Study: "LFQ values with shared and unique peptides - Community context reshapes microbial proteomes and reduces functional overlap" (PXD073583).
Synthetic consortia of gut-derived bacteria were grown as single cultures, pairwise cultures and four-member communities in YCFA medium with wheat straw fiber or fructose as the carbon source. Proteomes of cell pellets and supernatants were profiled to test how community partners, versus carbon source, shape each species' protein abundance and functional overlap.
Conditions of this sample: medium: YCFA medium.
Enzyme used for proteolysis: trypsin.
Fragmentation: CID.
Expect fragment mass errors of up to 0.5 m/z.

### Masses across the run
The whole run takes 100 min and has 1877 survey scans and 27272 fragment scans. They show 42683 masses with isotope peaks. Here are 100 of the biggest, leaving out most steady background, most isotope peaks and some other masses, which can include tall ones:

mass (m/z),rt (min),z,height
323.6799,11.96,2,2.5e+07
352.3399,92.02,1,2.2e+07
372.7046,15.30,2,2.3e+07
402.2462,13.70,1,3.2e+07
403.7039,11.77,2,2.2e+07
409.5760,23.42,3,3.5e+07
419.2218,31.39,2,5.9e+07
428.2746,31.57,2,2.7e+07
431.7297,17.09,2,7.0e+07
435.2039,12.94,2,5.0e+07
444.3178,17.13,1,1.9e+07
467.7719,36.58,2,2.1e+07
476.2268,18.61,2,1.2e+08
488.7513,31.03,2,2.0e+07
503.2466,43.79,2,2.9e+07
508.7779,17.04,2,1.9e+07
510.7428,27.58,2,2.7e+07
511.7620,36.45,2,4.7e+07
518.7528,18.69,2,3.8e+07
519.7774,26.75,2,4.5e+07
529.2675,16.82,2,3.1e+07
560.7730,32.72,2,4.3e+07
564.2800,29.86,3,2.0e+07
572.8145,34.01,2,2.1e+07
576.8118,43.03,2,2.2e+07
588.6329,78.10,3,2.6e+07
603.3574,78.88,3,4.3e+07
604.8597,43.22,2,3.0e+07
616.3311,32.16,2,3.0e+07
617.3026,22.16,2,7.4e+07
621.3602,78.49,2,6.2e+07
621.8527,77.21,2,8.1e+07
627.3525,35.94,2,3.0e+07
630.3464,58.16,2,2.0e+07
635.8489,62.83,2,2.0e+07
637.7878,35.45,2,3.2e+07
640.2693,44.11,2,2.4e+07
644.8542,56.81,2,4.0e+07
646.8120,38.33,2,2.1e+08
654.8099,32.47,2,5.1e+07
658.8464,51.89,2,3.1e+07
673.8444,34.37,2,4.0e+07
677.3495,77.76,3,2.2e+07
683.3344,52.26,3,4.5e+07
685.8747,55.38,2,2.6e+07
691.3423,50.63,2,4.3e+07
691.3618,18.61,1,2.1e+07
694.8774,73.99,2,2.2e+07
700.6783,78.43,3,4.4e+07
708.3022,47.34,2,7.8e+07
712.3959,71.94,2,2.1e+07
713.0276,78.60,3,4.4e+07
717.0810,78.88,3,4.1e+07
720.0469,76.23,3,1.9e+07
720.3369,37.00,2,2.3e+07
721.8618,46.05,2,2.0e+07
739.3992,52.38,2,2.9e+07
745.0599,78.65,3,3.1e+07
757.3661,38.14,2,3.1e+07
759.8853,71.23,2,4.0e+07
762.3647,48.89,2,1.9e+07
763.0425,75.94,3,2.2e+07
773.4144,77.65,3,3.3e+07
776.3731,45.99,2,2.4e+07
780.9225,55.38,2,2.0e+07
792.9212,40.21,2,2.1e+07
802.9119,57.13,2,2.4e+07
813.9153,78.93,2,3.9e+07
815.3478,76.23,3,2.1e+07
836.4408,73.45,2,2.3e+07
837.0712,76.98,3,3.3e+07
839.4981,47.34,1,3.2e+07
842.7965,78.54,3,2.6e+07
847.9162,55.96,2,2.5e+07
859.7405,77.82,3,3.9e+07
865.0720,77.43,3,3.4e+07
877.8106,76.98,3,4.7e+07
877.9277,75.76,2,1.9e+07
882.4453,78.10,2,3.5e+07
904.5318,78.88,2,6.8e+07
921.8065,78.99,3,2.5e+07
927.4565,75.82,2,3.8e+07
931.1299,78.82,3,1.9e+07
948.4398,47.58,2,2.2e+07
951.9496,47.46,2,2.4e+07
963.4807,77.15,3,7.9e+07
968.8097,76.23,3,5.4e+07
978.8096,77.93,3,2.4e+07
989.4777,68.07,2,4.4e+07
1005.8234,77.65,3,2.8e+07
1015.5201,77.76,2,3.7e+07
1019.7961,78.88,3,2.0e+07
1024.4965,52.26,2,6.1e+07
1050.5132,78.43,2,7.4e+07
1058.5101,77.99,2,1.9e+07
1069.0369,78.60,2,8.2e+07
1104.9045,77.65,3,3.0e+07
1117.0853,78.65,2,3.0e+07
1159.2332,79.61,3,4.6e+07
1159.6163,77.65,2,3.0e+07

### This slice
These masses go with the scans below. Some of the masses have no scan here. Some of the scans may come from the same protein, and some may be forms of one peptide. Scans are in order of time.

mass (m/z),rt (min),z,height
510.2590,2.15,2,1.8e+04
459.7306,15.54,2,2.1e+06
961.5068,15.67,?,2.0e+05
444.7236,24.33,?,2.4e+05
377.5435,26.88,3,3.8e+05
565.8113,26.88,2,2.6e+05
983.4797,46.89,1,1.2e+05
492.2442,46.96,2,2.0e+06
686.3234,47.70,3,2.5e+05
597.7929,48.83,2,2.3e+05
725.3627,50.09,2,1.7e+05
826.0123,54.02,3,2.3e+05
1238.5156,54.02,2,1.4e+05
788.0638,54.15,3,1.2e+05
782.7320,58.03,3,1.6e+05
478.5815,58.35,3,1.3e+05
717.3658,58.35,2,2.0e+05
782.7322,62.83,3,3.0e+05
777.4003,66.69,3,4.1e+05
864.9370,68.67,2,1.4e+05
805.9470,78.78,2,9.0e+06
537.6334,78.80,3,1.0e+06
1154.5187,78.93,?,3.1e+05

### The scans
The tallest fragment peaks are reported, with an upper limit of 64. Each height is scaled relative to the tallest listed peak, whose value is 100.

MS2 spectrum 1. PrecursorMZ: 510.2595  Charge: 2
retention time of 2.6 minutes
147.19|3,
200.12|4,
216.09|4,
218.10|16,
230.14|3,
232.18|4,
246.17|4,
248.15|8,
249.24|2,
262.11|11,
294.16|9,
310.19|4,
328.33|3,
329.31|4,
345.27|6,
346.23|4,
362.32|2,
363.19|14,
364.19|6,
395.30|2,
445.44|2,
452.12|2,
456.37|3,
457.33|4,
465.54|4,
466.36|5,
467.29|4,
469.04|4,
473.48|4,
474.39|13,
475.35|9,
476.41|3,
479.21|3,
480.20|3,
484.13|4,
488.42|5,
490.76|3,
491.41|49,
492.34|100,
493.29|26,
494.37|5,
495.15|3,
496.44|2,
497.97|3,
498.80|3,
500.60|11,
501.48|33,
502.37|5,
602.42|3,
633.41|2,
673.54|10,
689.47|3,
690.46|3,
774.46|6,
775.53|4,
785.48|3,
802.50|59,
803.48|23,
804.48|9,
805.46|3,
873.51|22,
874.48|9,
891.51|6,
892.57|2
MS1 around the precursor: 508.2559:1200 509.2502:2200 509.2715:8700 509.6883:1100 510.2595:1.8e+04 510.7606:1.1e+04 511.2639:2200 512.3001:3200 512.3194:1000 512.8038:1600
Peptide candidates:
1) RTENTAEAK [99%]
Protein: SseB protein N-terminal domain-containing protein (SAMN02745229_03530, A0A1M6DHJ7, Butyrivibrio fibrisolvens)
Fragment assignments: 147.19 = y1, 218.10 = y2, 633.41 = y6, 602.42 = b5, 673.54 = b6, 802.50 = b7, 873.51 = b8, 329.31 = y3-18, 785.48 = b7-17, 501.48 = precursor-18^2, 803.48 = b7 13C, 874.48 = b8 13C

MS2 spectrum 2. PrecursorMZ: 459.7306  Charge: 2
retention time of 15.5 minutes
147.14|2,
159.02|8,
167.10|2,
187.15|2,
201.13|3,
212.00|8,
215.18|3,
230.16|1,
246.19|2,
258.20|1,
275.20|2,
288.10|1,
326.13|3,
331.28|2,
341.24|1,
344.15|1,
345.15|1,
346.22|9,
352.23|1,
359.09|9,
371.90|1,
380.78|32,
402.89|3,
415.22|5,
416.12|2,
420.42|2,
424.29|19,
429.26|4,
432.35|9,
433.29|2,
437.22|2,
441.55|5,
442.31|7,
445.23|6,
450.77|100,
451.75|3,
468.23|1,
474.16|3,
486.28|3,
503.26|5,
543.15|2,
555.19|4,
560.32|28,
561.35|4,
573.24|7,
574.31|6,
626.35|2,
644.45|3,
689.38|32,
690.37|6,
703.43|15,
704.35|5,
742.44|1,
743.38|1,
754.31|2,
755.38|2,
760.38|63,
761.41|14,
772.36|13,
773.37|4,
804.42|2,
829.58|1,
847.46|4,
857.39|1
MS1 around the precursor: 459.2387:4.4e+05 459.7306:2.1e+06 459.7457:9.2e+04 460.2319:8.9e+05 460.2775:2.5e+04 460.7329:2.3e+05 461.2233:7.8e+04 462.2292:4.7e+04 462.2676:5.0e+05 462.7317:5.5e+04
Peptide candidates:
1) ASAEDVAQK [99%]
Protein: SseB protein N-terminal domain-containing protein (SAMN02745229_03530, A0A1M6DHJ7, Butyrivibrio fibrisolvens)
Fragment assignments: 147.14 = y1, 275.20 = y2, 346.22 = y3, 445.23 = y4, 560.32 = y5, 689.38 = y6, 760.38 = y7, 380.78 = y7^2, 847.46 = y8, 424.29 = y8^2, 159.02 = b2, 359.09 = b4, 474.16 = b5, 573.24 = b6, 772.36 = b8, 212.00 = b3-18, 555.19 = b6-18, 754.31 = b8-18, 450.77 = precursor-18^2, 561.35 = y5 13C, 690.37 = y6 13C, 761.41 = y7 13C, 773.37 = b8 13C

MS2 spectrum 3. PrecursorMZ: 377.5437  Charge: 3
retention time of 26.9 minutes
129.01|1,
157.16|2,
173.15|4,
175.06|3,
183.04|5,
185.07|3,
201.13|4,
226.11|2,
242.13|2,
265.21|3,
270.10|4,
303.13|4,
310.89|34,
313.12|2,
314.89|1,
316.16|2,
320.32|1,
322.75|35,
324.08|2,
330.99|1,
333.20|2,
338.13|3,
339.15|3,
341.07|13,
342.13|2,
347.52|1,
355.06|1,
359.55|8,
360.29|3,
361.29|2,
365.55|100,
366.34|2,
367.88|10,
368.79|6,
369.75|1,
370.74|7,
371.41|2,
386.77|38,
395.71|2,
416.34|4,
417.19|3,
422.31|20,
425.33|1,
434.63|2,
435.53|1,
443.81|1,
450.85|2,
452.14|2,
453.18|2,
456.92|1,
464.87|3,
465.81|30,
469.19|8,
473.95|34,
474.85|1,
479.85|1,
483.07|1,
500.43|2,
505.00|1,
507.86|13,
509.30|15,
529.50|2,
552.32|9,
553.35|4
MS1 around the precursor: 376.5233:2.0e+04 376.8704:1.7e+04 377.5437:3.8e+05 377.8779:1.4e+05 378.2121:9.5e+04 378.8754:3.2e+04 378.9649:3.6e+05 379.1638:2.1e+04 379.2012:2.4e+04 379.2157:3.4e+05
Peptide candidates:
1) EASAQDIIKR [99%]
Protein: SseB protein N-terminal domain-containing protein (SAMN02745229_03530, A0A1M6DHJ7, Butyrivibrio fibrisolvens)
Fragment assignments: 175.06 = y1, 303.13 = y2, 416.34 = y3, 529.50 = y4, 322.75 = y5^2, 386.77 = y6^2, 422.31 = y7^2, 465.81 = y8^2, 310.89 = y8^3, 201.13 = b2, 341.07 = b4-18, 173.15 = a2

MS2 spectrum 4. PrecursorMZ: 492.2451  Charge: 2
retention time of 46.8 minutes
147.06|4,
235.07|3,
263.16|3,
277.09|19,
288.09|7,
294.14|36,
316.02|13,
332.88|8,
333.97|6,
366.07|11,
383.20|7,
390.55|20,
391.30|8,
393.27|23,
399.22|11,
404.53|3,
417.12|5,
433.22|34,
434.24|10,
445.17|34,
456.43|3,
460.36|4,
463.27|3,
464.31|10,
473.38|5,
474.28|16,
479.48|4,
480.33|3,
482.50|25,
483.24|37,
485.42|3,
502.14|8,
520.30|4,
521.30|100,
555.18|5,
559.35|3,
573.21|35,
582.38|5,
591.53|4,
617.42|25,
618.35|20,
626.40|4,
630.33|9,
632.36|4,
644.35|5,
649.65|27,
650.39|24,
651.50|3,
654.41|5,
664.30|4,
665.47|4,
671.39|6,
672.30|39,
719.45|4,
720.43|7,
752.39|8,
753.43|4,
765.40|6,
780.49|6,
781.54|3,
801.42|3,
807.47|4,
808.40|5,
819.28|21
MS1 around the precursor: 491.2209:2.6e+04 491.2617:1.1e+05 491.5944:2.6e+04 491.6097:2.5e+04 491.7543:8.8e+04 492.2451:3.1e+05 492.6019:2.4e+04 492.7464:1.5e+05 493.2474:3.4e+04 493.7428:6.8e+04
Peptide candidates:
1) EGFEGAVFK [99%]
Protein: SseB protein N-terminal domain-containing protein (SAMN02745229_03530, A0A1M6DHJ7, Butyrivibrio fibrisolvens)
Fragment assignments: 147.06 = y1, 294.14 = y2, 393.27 = y3, 464.31 = y4, 521.30 = y5, 650.39 = y6, 399.22 = y7^2, 463.27 = b4, 520.30 = b5, 277.09 = y2-17, 632.36 = y6-18, 780.49 = y7-17, 445.17 = b4-18, 502.14 = b5-18, 573.21 = b6-18, 672.30 = b7-18, 483.24 = precursor-18^2, 651.50 = y6 13C, 781.54 = y7-17 13C

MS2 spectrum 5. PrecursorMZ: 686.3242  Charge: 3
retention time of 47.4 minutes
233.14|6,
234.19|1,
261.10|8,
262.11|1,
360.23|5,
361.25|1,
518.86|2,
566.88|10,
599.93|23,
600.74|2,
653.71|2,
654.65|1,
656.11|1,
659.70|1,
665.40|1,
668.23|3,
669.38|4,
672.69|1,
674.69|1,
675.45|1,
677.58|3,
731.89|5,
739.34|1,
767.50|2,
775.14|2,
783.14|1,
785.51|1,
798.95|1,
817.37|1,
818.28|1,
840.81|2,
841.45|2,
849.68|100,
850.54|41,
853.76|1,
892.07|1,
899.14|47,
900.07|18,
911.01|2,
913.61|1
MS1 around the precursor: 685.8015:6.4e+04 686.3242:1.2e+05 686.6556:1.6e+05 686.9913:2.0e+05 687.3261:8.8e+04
Peptide candidates:
1) FIVPIQHEGPAEM(+15.99)MNDGR [45%]
2) FIVPIQHEGPAEMM(+15.99)NDGR [40%]
Protein: SseB protein N-terminal domain-containing protein (SAMN02745229_03530, A0A1M6DHJ7, Butyrivibrio fibrisolvens)
Fragment assignments, assuming the first: 849.68 = y15^2, 566.88 = y15^3, 899.14 = y16^2, 599.93 = y16^3, 261.10 = b2, 360.23 = b3, 233.14 = a2, 361.25 = b3 13C

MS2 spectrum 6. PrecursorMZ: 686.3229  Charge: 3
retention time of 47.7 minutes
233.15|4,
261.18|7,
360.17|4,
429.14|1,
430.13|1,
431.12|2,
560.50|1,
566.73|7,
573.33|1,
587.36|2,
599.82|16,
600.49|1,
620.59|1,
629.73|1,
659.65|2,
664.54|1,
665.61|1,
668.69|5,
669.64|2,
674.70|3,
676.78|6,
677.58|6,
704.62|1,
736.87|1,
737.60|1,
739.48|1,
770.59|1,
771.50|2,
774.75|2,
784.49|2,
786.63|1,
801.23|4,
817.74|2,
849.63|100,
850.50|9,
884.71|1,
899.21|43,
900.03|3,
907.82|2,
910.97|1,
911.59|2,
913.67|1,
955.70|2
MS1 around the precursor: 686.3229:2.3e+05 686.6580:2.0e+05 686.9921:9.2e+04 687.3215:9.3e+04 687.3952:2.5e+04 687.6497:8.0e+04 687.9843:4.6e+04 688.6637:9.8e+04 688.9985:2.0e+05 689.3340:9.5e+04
Peptide candidates:
1) FIVPIQHEGPAEM(+15.99)MNDGR [45%]
2) FIVPIQHEGPAEMM(+15.99)NDGR [45%]
Protein: SseB protein N-terminal domain-containing protein (SAMN02745229_03530, A0A1M6DHJ7, Butyrivibrio fibrisolvens)
Fragment assignments, assuming the first: 801.23 = y14^2, 849.63 = y15^2, 566.73 = y15^3, 899.21 = y16^2, 599.82 = y16^3, 261.18 = b2, 360.17 = b3, 233.15 = a2

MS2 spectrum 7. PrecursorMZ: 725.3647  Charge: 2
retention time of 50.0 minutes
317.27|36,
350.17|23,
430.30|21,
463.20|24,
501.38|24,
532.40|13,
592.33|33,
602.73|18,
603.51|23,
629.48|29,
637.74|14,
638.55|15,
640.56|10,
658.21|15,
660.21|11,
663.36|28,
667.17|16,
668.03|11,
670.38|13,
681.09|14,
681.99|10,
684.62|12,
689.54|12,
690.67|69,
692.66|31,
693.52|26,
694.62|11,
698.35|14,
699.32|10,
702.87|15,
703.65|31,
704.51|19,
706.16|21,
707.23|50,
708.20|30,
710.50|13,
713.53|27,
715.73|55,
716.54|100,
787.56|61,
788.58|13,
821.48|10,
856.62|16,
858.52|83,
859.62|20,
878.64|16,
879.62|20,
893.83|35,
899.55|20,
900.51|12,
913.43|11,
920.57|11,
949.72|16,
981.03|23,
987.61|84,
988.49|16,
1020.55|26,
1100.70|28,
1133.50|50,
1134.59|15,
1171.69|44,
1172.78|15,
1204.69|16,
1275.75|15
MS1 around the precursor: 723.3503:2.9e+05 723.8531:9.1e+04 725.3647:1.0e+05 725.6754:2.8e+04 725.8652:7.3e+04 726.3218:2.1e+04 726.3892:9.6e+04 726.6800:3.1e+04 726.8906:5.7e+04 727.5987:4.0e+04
Peptide candidates:
1) MM(+15.99)ALEAASQAIAAR [65%]
2) M(+15.99)MALEAASQAIAAR [35%]
Protein: SseB protein N-terminal domain-containing protein (SAMN02745229_03530, A0A1M6DHJ7, Butyrivibrio fibrisolvens)
Fragment assignments, assuming the first: 317.27 = y3, 430.30 = y4, 501.38 = y5, 629.48 = y6, 787.56 = y8, 858.52 = y9, 987.61 = y10, 1100.70 = y11, 1171.69 = y12, 660.21 = y13^2, 350.17 = b3, 463.20 = b4, 592.33 = b5, 663.36 = b6, 821.48 = b8, 1020.55 = b10, 1133.50 = b11, 1204.69 = b12, 1275.75 = b13, 788.58 = y8 13C, 859.62 = y9 13C, 988.49 = y10 13C, 1134.59 = b11 13C, 1172.78 = y12 13C

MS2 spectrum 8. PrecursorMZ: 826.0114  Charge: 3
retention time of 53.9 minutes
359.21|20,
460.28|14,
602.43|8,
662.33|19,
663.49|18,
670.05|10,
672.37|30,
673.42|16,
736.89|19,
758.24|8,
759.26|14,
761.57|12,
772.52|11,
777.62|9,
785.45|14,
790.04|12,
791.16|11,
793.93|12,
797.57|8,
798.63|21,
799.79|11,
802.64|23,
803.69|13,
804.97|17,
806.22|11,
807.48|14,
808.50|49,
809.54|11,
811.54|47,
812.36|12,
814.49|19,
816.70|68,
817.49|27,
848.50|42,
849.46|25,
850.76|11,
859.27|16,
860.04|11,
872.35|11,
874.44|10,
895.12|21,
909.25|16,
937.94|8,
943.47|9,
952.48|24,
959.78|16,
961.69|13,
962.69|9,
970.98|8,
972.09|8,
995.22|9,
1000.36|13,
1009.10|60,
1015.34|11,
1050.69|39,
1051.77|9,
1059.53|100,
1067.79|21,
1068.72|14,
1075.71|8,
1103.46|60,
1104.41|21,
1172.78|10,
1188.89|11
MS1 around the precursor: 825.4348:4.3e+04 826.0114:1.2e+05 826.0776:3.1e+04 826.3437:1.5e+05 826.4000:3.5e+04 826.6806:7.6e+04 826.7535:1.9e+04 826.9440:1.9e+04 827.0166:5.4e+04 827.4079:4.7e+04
Peptide candidates:
1) AEDTNATENNDNGEEIADITPEN [60%]
Protein: SseB protein N-terminal domain-containing protein (SAMN02745229_03530, A0A1M6DHJ7, Butyrivibrio fibrisolvens), if the peptide is right
Fragment assignments: 359.21 = y3, 460.28 = y4, 759.26 = y7, 872.35 = y8, 937.94 = y17^2, 602.43 = b6, 859.27 = b16^2, 895.12 = b17^2, 952.48 = b18^2, 1009.10 = b19^2, 1059.53 = b20^2, 1172.78 = b22^2, 1050.69 = b20-18^2

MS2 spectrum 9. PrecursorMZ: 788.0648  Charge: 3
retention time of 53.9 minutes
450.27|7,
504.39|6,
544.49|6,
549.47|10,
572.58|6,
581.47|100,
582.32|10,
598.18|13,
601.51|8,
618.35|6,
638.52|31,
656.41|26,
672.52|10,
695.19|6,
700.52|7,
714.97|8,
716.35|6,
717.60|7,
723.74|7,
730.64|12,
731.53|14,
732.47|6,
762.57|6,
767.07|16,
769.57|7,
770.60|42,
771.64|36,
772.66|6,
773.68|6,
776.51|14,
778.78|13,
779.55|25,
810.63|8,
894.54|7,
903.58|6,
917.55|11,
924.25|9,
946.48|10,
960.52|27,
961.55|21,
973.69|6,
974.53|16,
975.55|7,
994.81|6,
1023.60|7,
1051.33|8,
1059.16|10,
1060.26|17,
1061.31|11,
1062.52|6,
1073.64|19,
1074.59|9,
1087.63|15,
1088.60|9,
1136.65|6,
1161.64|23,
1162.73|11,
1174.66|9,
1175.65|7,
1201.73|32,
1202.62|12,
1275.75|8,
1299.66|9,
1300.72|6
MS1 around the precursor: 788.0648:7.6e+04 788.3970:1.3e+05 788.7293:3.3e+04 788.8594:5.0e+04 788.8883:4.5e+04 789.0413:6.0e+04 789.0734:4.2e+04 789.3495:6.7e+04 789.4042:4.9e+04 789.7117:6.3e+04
Peptide candidates:
1) FVQDKDGLAINPM(+15.99)GENIM(+15.99)LPK [99%]
Protein: SseB protein N-terminal domain-containing protein (SAMN02745229_03530, A0A1M6DHJ7, Butyrivibrio fibrisolvens)
Fragment assignments: 504.39 = y4, 731.53 = y6, 917.55 = y8, 1161.64 = y10, 581.47 = y10^2, 1275.75 = y11, 638.52 = y11^2, 695.19 = y12^2, 730.64 = y13^2, 618.35 = b5, 903.58 = b8, 974.53 = b9, 1087.63 = b10, 544.49 = b10^2, 1201.73 = b11, 1060.26 = b19^2, 716.35 = b6-17, 732.47 = y6 13C, 975.55 = b9 13C, 1088.60 = b10 13C, 1162.73 = y10 13C, 1202.62 = b11 13C

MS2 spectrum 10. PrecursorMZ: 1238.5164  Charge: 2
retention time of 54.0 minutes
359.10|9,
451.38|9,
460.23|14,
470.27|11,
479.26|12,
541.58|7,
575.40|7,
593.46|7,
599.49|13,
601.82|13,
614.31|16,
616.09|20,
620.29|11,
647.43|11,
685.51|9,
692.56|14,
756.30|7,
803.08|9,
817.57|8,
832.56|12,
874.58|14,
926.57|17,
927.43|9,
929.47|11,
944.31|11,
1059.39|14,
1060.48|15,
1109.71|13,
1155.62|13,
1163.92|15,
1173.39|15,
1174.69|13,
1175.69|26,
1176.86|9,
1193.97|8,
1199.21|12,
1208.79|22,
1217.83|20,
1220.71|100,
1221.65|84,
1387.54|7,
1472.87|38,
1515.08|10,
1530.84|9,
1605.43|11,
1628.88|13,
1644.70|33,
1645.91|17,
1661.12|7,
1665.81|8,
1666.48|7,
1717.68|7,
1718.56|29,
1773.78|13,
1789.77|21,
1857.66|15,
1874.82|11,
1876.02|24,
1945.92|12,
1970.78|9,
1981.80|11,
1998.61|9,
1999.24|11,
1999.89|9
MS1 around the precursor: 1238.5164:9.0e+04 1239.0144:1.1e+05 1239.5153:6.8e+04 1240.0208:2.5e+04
Peptide candidates:
1) AEDTNATENNDNGEEIADITPEN [90%]
Protein: SseB protein N-terminal domain-containing protein (SAMN02745229_03530, A0A1M6DHJ7, Butyrivibrio fibrisolvens)
Fragment assignments: 359.10 = y3, 460.23 = y4, 1644.70 = y15, 1773.78 = y16, 1874.82 = y17, 1945.92 = y18, 1060.48 = b10, 1717.68 = b16, 1999.89 = b19-17

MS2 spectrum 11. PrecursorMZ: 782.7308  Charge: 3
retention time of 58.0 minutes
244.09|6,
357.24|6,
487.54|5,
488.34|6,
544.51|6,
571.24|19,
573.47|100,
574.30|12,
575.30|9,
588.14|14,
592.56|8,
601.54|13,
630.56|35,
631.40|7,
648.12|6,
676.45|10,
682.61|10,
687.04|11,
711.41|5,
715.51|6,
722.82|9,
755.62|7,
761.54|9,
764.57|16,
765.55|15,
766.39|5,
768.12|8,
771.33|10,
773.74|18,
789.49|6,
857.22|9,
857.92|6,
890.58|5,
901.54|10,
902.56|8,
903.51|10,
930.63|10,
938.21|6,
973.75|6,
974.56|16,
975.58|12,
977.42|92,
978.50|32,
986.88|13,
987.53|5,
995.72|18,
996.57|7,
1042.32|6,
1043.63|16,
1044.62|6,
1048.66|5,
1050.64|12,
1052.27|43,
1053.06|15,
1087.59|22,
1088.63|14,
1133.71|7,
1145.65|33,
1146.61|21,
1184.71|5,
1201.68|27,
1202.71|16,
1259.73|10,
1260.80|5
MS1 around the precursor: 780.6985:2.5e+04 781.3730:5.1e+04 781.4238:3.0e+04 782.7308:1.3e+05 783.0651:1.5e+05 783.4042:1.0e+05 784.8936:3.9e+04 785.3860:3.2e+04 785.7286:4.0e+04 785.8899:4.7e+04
Compared with scan 9, this peptide measures about 16.00 Da lighter. Shared peaks include that scan's b8, b9, b10, b10^2 and b11. Moved by the same mass, divided by the ion's charge: scan 9's b19^2 to 1052.27, y4 to 488.34, y6 to 715.51, y8 to 901.54, y10 to 1145.65.
Peptide candidates:
1) FVQDKDGLAINPM(+15.99)GENIMLPK [99%]
Protein: SseB protein N-terminal domain-containing protein (SAMN02745229_03530, A0A1M6DHJ7, Butyrivibrio fibrisolvens)
Fragment assignments: 244.09 = y2, 488.34 = y4, 715.51 = y6, 901.54 = y8, 1048.66 = y9, 1145.65 = y10, 573.47 = y10^2, 1259.73 = y11, 630.56 = y11^2, 687.04 = y12^2, 1050.64 = y19^2, 903.51 = b8, 974.56 = b9, 1087.59 = b10, 544.51 = b10^2, 1201.68 = b11, 995.72 = b18^2, 1052.27 = b19^2, 1184.71 = b11-17, 592.56 = b11-18^2, 601.54 = b11^2 or y5, 975.58 = b9 13C, 1088.63 = b10 13C, 1146.61 = y10 13C, 1202.71 = b11 13C, 1260.80 = y11 13C

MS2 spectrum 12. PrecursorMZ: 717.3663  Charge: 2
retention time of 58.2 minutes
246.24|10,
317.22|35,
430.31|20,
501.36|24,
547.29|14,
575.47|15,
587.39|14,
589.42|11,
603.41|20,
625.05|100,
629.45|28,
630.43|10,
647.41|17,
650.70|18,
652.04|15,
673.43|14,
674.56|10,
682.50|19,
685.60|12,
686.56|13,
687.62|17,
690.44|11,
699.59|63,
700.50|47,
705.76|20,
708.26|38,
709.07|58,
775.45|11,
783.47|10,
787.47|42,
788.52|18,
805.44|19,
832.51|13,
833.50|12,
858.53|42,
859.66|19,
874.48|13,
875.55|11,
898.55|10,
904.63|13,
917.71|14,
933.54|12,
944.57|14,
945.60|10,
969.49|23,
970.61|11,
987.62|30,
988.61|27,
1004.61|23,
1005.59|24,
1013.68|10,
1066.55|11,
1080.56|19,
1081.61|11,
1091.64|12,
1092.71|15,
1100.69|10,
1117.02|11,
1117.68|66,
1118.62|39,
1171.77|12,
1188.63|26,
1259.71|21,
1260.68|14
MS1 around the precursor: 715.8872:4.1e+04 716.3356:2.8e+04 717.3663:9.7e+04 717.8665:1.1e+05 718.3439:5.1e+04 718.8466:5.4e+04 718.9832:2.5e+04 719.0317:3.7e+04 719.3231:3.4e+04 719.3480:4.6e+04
Peptide candidates:
1) MMALEAASQAIAAR [98%]
Protein: SseB protein N-terminal domain-containing protein (SAMN02745229_03530, A0A1M6DHJ7, Butyrivibrio fibrisolvens)
Fragment assignments: 246.24 = y2, 317.22 = y3, 430.31 = y4, 501.36 = y5, 629.45 = y6, 787.47 = y8, 858.53 = y9, 987.62 = y10, 1100.69 = y11, 1171.77 = y12, 652.04 = y13^2, 647.41 = b6, 805.44 = b8, 933.54 = b9, 1004.61 = b10, 1117.68 = b11, 1188.63 = b12, 1259.71 = b13, 690.44 = a7, 708.26 = precursor-18^2, 630.43 = y6 13C, 788.52 = y8 13C, 859.66 = y9 13C, 1118.62 = b11 13C, 1260.68 = b13 13C

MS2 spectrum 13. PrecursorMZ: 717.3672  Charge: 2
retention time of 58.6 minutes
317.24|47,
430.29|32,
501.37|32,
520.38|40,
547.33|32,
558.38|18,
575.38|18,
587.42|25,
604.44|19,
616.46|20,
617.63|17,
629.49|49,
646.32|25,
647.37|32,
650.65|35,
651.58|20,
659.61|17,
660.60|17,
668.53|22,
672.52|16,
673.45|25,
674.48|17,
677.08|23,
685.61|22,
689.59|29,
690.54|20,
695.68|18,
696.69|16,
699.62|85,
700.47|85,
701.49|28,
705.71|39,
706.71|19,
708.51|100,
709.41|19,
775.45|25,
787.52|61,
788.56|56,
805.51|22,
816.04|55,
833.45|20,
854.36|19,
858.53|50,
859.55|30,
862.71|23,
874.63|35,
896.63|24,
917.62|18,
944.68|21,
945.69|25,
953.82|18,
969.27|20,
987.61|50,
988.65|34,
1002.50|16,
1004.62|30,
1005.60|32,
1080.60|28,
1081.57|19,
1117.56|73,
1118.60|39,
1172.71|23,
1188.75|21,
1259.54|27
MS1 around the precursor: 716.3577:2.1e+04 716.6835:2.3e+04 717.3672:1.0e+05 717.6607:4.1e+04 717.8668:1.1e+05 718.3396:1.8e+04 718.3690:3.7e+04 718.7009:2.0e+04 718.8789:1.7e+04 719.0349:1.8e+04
Same precursor as scan 12 and at about the same time. Recurring here: scan 12's b13, y3, y4, y5, y6, y8, y9 and y10.
Peptide candidates:
1) MMALEAASQAIAAR [99%]
Protein: SseB protein N-terminal domain-containing protein (SAMN02745229_03530, A0A1M6DHJ7, Butyrivibrio fibrisolvens)
Fragment assignments: 317.24 = y3, 430.29 = y4, 501.37 = y5, 629.49 = y6, 787.52 = y8, 858.53 = y9, 987.61 = y10, 647.37 = b6, 805.51 = b8, 1004.62 = b10, 1117.56 = b11, 1188.75 = b12, 1259.54 = b13, 558.38 = b5-18, 708.51 = precursor-18^2, 859.55 = y9 13C, 988.65 = y10 13C, 1118.60 = b11 13C

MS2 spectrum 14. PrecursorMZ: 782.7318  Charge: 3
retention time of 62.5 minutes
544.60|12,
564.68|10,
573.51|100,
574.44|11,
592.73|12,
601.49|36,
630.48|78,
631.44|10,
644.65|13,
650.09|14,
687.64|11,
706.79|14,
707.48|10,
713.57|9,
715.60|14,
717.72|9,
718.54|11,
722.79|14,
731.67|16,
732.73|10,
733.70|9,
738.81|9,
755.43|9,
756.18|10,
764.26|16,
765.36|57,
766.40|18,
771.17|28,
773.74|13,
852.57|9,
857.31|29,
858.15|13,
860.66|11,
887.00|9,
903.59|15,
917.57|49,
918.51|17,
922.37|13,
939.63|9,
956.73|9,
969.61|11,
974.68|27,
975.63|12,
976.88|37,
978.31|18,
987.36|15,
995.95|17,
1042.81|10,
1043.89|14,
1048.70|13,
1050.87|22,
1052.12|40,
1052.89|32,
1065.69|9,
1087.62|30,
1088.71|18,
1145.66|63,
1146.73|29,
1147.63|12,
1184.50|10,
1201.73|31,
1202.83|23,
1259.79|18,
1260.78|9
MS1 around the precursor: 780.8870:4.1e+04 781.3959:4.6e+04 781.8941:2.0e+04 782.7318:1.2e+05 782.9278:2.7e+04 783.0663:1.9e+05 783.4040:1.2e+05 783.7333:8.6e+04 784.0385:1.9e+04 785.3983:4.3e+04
Same precursor as scan 11, but 4 min later. A modification may sit on another residue here, which would move the fragments between the two sites. The peaks in common include scan 11's b11, b19^2, y9, y10, y10^2, y11, y11^2 and y19^2.
Peptide candidates:
1) FVQDKDGLAINPMGENIM(+15.99)LPK [99%]
Protein: SseB protein N-terminal domain-containing protein (SAMN02745229_03530, A0A1M6DHJ7, Butyrivibrio fibrisolvens)
Fragment assignments: 860.66 = y7, 917.57 = y8, 1048.70 = y9, 1145.66 = y10, 573.51 = y10^2, 1259.79 = y11, 630.48 = y11^2, 1050.87 = y19^2, 903.59 = b8, 974.68 = b9, 1087.62 = b10, 544.60 = b10^2, 1201.73 = b11, 601.49 = b11^2, 650.09 = b12^2, 715.60 = b13^2, 1052.12 = b19^2, 918.51 = y8 13C, 975.63 = b9 13C, 1088.71 = b10 13C, 1146.73 = y10 13C, 1202.83 = b11 13C, 1260.78 = y11 13C

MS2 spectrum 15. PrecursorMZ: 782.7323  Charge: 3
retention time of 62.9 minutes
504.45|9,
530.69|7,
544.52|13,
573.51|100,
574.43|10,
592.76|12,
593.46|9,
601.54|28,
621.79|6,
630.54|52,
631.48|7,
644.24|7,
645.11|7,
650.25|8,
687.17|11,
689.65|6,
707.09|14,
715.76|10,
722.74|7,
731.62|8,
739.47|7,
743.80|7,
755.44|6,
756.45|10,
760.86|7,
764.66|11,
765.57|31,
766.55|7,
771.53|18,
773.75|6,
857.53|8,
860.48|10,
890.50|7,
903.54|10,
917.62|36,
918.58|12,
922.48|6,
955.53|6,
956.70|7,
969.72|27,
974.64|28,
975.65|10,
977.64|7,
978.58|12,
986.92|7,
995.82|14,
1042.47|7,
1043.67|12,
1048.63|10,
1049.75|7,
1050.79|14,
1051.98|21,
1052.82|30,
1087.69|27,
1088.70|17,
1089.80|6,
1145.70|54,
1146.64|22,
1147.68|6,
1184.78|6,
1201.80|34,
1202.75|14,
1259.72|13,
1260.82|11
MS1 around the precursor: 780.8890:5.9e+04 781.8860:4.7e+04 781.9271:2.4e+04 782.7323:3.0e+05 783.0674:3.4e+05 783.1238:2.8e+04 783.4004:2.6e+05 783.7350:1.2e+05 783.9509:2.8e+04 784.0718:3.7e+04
Same precursor as scan 14 and at about the same time. Recurring here: that scan's y7, y8, y9, y10, y10^2, y11, y11^2 and y19^2.
Peptide candidates:
1) FVQDKDGLAINPMGENIM(+15.99)LPK [99%]
Protein: SseB protein N-terminal domain-containing protein (SAMN02745229_03530, A0A1M6DHJ7, Butyrivibrio fibrisolvens)
Fragment assignments: 504.45 = y4, 731.62 = y6, 860.48 = y7, 917.62 = y8, 1048.63 = y9, 1145.70 = y10, 573.51 = y10^2, 1259.72 = y11, 630.54 = y11^2, 687.17 = y12^2, 1050.79 = y19^2, 903.54 = b8, 974.64 = b9, 1087.69 = b10, 544.52 = b10^2, 1201.80 = b11, 601.54 = b11^2, 715.76 = b13^2, 995.82 = b18^2, 977.64 = y18-18^2, 918.58 = y8 13C, 975.65 = b9 13C, 1049.75 = y9 13C, 1088.70 = b10 13C, 1146.64 = y10 13C, 1202.75 = b11 13C, 1260.82 = y11 13C

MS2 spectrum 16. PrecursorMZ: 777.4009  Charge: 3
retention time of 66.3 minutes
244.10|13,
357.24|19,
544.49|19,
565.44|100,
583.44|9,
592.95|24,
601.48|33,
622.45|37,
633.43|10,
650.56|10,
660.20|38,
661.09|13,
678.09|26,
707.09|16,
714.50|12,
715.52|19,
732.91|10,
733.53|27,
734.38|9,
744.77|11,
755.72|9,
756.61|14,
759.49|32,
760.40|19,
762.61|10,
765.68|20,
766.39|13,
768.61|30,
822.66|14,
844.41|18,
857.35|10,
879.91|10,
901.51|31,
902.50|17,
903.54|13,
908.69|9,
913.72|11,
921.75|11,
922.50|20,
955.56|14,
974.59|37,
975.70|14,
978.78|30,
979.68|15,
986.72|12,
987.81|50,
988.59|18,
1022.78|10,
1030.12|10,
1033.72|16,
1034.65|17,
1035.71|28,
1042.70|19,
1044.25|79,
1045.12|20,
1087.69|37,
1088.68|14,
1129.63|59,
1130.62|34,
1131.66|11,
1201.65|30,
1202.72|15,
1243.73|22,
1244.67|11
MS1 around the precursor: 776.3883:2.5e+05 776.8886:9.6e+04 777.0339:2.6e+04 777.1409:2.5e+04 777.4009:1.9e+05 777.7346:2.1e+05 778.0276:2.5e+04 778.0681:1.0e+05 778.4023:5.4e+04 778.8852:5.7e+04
Against scan 11, the neutral mass is about 15.99 Da lighter. Recurring here: that scan's b9, b10, b10^2, b11, y6 and y8. Moved by the same mass, divided by the ion's charge: scan 11's b18^2 to 987.81, b19^2 to 1044.25, y10 to 1129.63, y10^2 to 565.44, y11 to 1243.73.
Peptide candidates:
1) FVQDKDGLAINPMGENIMLPK [99%]
Protein: SseB protein N-terminal domain-containing protein (SAMN02745229_03530, A0A1M6DHJ7, Butyrivibrio fibrisolvens)
Fragment assignments: 601.48 = y5, 715.52 = y6, 844.41 = y7, 901.51 = y8, 1129.63 = y10, 565.44 = y10^2, 1243.73 = y11, 622.45 = y11^2, 714.50 = y13^2, 978.78 = y18^2, 1042.70 = y19^2, 733.53 = b6, 974.59 = b9, 1087.69 = b10, 544.49 = b10^2, 1201.65 = b11, 987.81 = b18^2, 1044.25 = b19^2, 583.44 = y5-18, 1033.72 = y19-18^2, 357.24 = y3 or b3-18, 734.38 = b6 13C, 902.50 = y8 13C, 975.70 = b9 13C, 1088.68 = b10 13C, 1130.62 = y10 13C, 1202.72 = b11 13C, 1244.67 = y11 13C

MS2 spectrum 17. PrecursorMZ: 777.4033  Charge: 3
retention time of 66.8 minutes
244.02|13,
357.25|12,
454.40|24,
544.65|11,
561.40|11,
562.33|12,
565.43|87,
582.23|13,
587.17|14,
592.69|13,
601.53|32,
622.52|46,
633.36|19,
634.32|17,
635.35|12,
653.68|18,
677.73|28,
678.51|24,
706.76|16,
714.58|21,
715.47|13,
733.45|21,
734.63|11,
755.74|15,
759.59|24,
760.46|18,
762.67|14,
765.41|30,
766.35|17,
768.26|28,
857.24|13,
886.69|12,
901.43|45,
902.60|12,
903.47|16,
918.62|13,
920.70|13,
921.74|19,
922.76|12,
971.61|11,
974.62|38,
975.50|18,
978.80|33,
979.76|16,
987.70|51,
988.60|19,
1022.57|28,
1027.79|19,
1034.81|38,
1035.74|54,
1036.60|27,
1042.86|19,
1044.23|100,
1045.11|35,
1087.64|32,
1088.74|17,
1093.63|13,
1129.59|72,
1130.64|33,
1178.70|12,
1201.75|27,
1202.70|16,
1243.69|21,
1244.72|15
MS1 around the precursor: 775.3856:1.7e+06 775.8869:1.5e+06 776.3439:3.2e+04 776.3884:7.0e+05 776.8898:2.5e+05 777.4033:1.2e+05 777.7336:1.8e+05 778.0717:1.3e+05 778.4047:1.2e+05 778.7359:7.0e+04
Same precursor as scan 16. Shared peaks include scan 16's y8, y10, y10^2, y11, y11^2, y13^2, y18^2 and y19^2.
Peptide candidates:
1) FVQDKDGLAINPMGENIMLPK [99%]
Protein: SseB protein N-terminal domain-containing protein (SAMN02745229_03530, A0A1M6DHJ7, Butyrivibrio fibrisolvens)
Fragment assignments: 357.25 = y3, 901.43 = y8, 1129.59 = y10, 565.43 = y10^2, 1243.69 = y11, 622.52 = y11^2, 714.58 = y13^2, 857.24 = y16^2, 978.80 = y18^2, 1042.86 = y19^2, 733.45 = b6, 903.47 = b8, 974.62 = b9, 1087.64 = b10, 544.65 = b10^2, 1201.75 = b11, 987.70 = b18^2, 1044.23 = b19^2, 601.53 = y5 or b11^2, 734.63 = b6 13C, 902.60 = y8 13C, 975.50 = b9 13C, 1088.74 = b10 13C, 1130.64 = y10 13C, 1202.70 = b11 13C, 1244.72 = y11 13C

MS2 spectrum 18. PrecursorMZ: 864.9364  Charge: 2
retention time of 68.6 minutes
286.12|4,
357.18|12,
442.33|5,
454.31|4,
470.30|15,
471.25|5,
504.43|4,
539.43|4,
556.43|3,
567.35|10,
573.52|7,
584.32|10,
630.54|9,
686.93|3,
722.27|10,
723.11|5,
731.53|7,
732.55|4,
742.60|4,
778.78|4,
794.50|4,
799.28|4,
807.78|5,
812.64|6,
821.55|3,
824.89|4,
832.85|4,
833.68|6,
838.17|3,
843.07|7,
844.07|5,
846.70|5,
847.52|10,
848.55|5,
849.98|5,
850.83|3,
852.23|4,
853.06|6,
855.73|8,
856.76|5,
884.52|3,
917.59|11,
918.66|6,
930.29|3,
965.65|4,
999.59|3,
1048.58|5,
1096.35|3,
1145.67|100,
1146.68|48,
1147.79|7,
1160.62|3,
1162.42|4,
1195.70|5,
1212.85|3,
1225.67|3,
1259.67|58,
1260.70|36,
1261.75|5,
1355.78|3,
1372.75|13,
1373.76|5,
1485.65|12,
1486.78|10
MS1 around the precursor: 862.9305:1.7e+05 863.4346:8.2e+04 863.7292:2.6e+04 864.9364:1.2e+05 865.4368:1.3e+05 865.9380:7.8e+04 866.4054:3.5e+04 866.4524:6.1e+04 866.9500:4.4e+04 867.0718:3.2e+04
Compared with scan 11, the neutral mass is about 617.31 Da lighter. Recurring here: scan 11's y9, y10, y10^2, y11 and y11^2. Moved by the same mass: that scan's b8 to 286.12 (b3 here), b10 to 470.30 (b5 here), b11 to 584.32 (b6 here).
Peptide candidates:
1) DGLAINPMGENIM(+15.99)LPK [99%]
Protein: SseB protein N-terminal domain-containing protein (SAMN02745229_03530, A0A1M6DHJ7, Butyrivibrio fibrisolvens)
Fragment assignments: 504.43 = y4, 731.53 = y6, 917.59 = y8, 1048.58 = y9, 1145.67 = y10, 573.52 = y10^2, 1259.67 = y11, 630.54 = y11^2, 722.27 = y13^2, 286.12 = b3, 470.30 = b5, 584.32 = b6, 812.64 = b8, 1225.67 = b12, 1485.65 = b14, 567.35 = b6-17, 794.50 = b8-18, 442.33 = a5, 556.43 = a6, 357.18 = b4 or y3, 1372.75 = y12 or b13, 855.73 = precursor-18^2, 471.25 = b5 13C, 732.55 = y6 13C, 918.66 = y8 13C, 1146.68 = y10 13C, 1260.70 = y11 13C, 1486.78 = b14 13C

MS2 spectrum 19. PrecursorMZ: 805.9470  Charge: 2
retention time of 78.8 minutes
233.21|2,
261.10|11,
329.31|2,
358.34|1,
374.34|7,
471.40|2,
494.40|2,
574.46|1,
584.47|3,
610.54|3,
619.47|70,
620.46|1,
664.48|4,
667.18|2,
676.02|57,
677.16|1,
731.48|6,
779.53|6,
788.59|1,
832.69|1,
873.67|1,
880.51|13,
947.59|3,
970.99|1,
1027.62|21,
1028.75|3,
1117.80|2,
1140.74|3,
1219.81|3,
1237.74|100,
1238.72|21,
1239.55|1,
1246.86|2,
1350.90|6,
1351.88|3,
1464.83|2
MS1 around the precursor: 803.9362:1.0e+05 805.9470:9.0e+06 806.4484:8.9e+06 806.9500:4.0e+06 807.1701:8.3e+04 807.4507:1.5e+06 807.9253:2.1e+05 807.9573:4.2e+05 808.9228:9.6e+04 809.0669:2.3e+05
Peptide candidates:
1) LFLPIFTDGIEFAK [99%]
Protein: SseB protein N-terminal domain-containing protein (SAMN02745229_03530, A0A1M6DHJ7, Butyrivibrio fibrisolvens)
Fragment assignments: 494.40 = y4, 664.48 = y6, 779.53 = y7, 880.51 = y8, 1027.62 = y9, 1140.74 = y10, 1237.74 = y11, 619.47 = y11^2, 1350.90 = y12, 676.02 = y12^2, 261.10 = b2, 374.34 = b3, 471.40 = b4, 584.47 = b5, 731.48 = b6, 832.69 = b7, 947.59 = b8, 1117.80 = b10, 1246.86 = b11, 1464.83 = b13, 1219.81 = y11-18, 610.54 = y11-18^2, 667.18 = y12-18^2, 1028.75 = y9 13C, 1238.72 = y11 13C, 1351.88 = y12 13C

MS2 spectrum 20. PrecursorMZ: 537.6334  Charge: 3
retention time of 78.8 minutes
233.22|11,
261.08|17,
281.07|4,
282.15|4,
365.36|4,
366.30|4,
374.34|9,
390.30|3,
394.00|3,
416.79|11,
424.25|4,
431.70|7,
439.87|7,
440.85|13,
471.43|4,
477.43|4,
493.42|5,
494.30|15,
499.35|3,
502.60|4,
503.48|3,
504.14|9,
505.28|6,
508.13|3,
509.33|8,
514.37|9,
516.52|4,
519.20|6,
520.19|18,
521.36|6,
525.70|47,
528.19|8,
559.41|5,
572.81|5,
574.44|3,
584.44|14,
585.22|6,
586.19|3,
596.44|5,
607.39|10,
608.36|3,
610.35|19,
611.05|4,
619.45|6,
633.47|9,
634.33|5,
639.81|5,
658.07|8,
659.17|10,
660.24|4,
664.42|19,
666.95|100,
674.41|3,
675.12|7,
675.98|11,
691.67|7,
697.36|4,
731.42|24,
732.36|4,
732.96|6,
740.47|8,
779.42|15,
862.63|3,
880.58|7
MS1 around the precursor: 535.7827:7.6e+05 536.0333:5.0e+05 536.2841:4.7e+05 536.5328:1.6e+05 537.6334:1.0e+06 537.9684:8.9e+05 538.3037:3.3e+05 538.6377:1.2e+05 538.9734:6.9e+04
The same neutral mass as scan 19, in a different charge state and at about the same time. Recurring here: that scan's b5, b6, y4, y6, y7, y8, y11^2 and y12^2.
Peptide candidates:
1) LFLPIFTDGIEFAK [99%]
Protein: SseB protein N-terminal domain-containing protein (SAMN02745229_03530, A0A1M6DHJ7, Butyrivibrio fibrisolvens)
Fragment assignments: 365.36 = y3, 494.30 = y4, 607.39 = y5, 664.42 = y6, 779.42 = y7, 390.30 = y7^2, 880.58 = y8, 440.85 = y8^2, 514.37 = y9^2, 619.45 = y11^2, 675.98 = y12^2, 261.08 = b2, 374.34 = b3, 471.43 = b4, 584.44 = b5, 731.42 = b6, 416.79 = b7^2, 732.96 = b13^2, 610.35 = y11-18^2, 666.95 = y12-18^2, 233.22 = a2, 608.36 = y5 13C, 732.36 = b6 13C

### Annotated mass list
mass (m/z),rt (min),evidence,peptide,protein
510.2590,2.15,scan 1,RTENTAEAK,SseB protein N-terminal domain-containing protein (A0A1M6DHJ7)
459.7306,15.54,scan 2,ASAEDVAQK,SseB protein N-terminal domain-containing protein (A0A1M6DHJ7)
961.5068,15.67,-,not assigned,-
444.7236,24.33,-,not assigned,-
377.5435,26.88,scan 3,EASAQDIIKR,SseB protein N-terminal domain-containing protein (A0A1M6DHJ7)
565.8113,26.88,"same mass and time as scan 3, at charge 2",EASAQDIIKR,SseB protein N-terminal domain-containing protein (A0A1M6DHJ7)
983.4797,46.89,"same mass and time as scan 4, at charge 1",EGFEGAVFK,SseB protein N-terminal domain-containing protein (A0A1M6DHJ7)
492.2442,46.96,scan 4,EGFEGAVFK,SseB protein N-terminal domain-containing protein (A0A1M6DHJ7)
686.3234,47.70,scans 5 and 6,FIVPIQHEGPAEM(+15.99)MNDGR (site uncertain),SseB protein N-terminal domain-containing protein (A0A1M6DHJ7)
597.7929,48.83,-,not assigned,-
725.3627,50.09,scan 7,MM(+15.99)ALEAASQAIAAR (site uncertain),SseB protein N-terminal domain-containing protein (A0A1M6DHJ7)
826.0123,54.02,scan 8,AEDTNATENNDNGEEIADITPEN (uncertain),"SseB protein N-terminal domain-containing protein (A0A1M6DHJ7), if the peptide is right"
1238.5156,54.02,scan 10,AEDTNATENNDNGEEIADITPEN,SseB protein N-terminal domain-containing protein (A0A1M6DHJ7)
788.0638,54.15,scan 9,FVQDKDGLAINPM(+15.99)GENIM(+15.99)LPK,SseB protein N-terminal domain-containing protein (A0A1M6DHJ7)
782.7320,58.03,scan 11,FVQDKDGLAINPM(+15.99)GENIMLPK,SseB protein N-terminal domain-containing protein (A0A1M6DHJ7)
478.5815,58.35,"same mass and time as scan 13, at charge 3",MMALEAASQAIAAR,SseB protein N-terminal domain-containing protein (A0A1M6DHJ7)
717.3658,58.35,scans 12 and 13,MMALEAASQAIAAR,SseB protein N-terminal domain-containing protein (A0A1M6DHJ7)
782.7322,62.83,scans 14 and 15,FVQDKDGLAINPMGENIM(+15.99)LPK,SseB protein N-terminal domain-containing protein (A0A1M6DHJ7)
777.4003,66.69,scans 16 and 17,FVQDKDGLAINPMGENIMLPK,SseB protein N-terminal domain-containing protein (A0A1M6DHJ7)
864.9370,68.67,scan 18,DGLAINPMGENIM(+15.99)LPK,SseB protein N-terminal domain-containing protein (A0A1M6DHJ7)
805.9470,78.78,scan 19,LFLPIFTDGIEFAK,SseB protein N-terminal domain-containing protein (A0A1M6DHJ7)
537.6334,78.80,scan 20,LFLPIFTDGIEFAK,SseB protein N-terminal domain-containing protein (A0A1M6DHJ7)
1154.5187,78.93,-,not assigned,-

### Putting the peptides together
- Scans 1, 2, 3, 4, 5, 6, 7, 9, 10, 11, 12, 13, 14, 15, 16, 17, 18, 19 and 20: 10 peptides of SseB protein N-terminal domain-containing protein (SAMN02745229_03530, A0A1M6DHJ7, Butyrivibrio fibrisolvens). These scans cover residues 285-302, 323-336, 341-349, 356-376, 379-392, 401-419 and 426-457 of its 457 residues. Scan 8 may belong here too.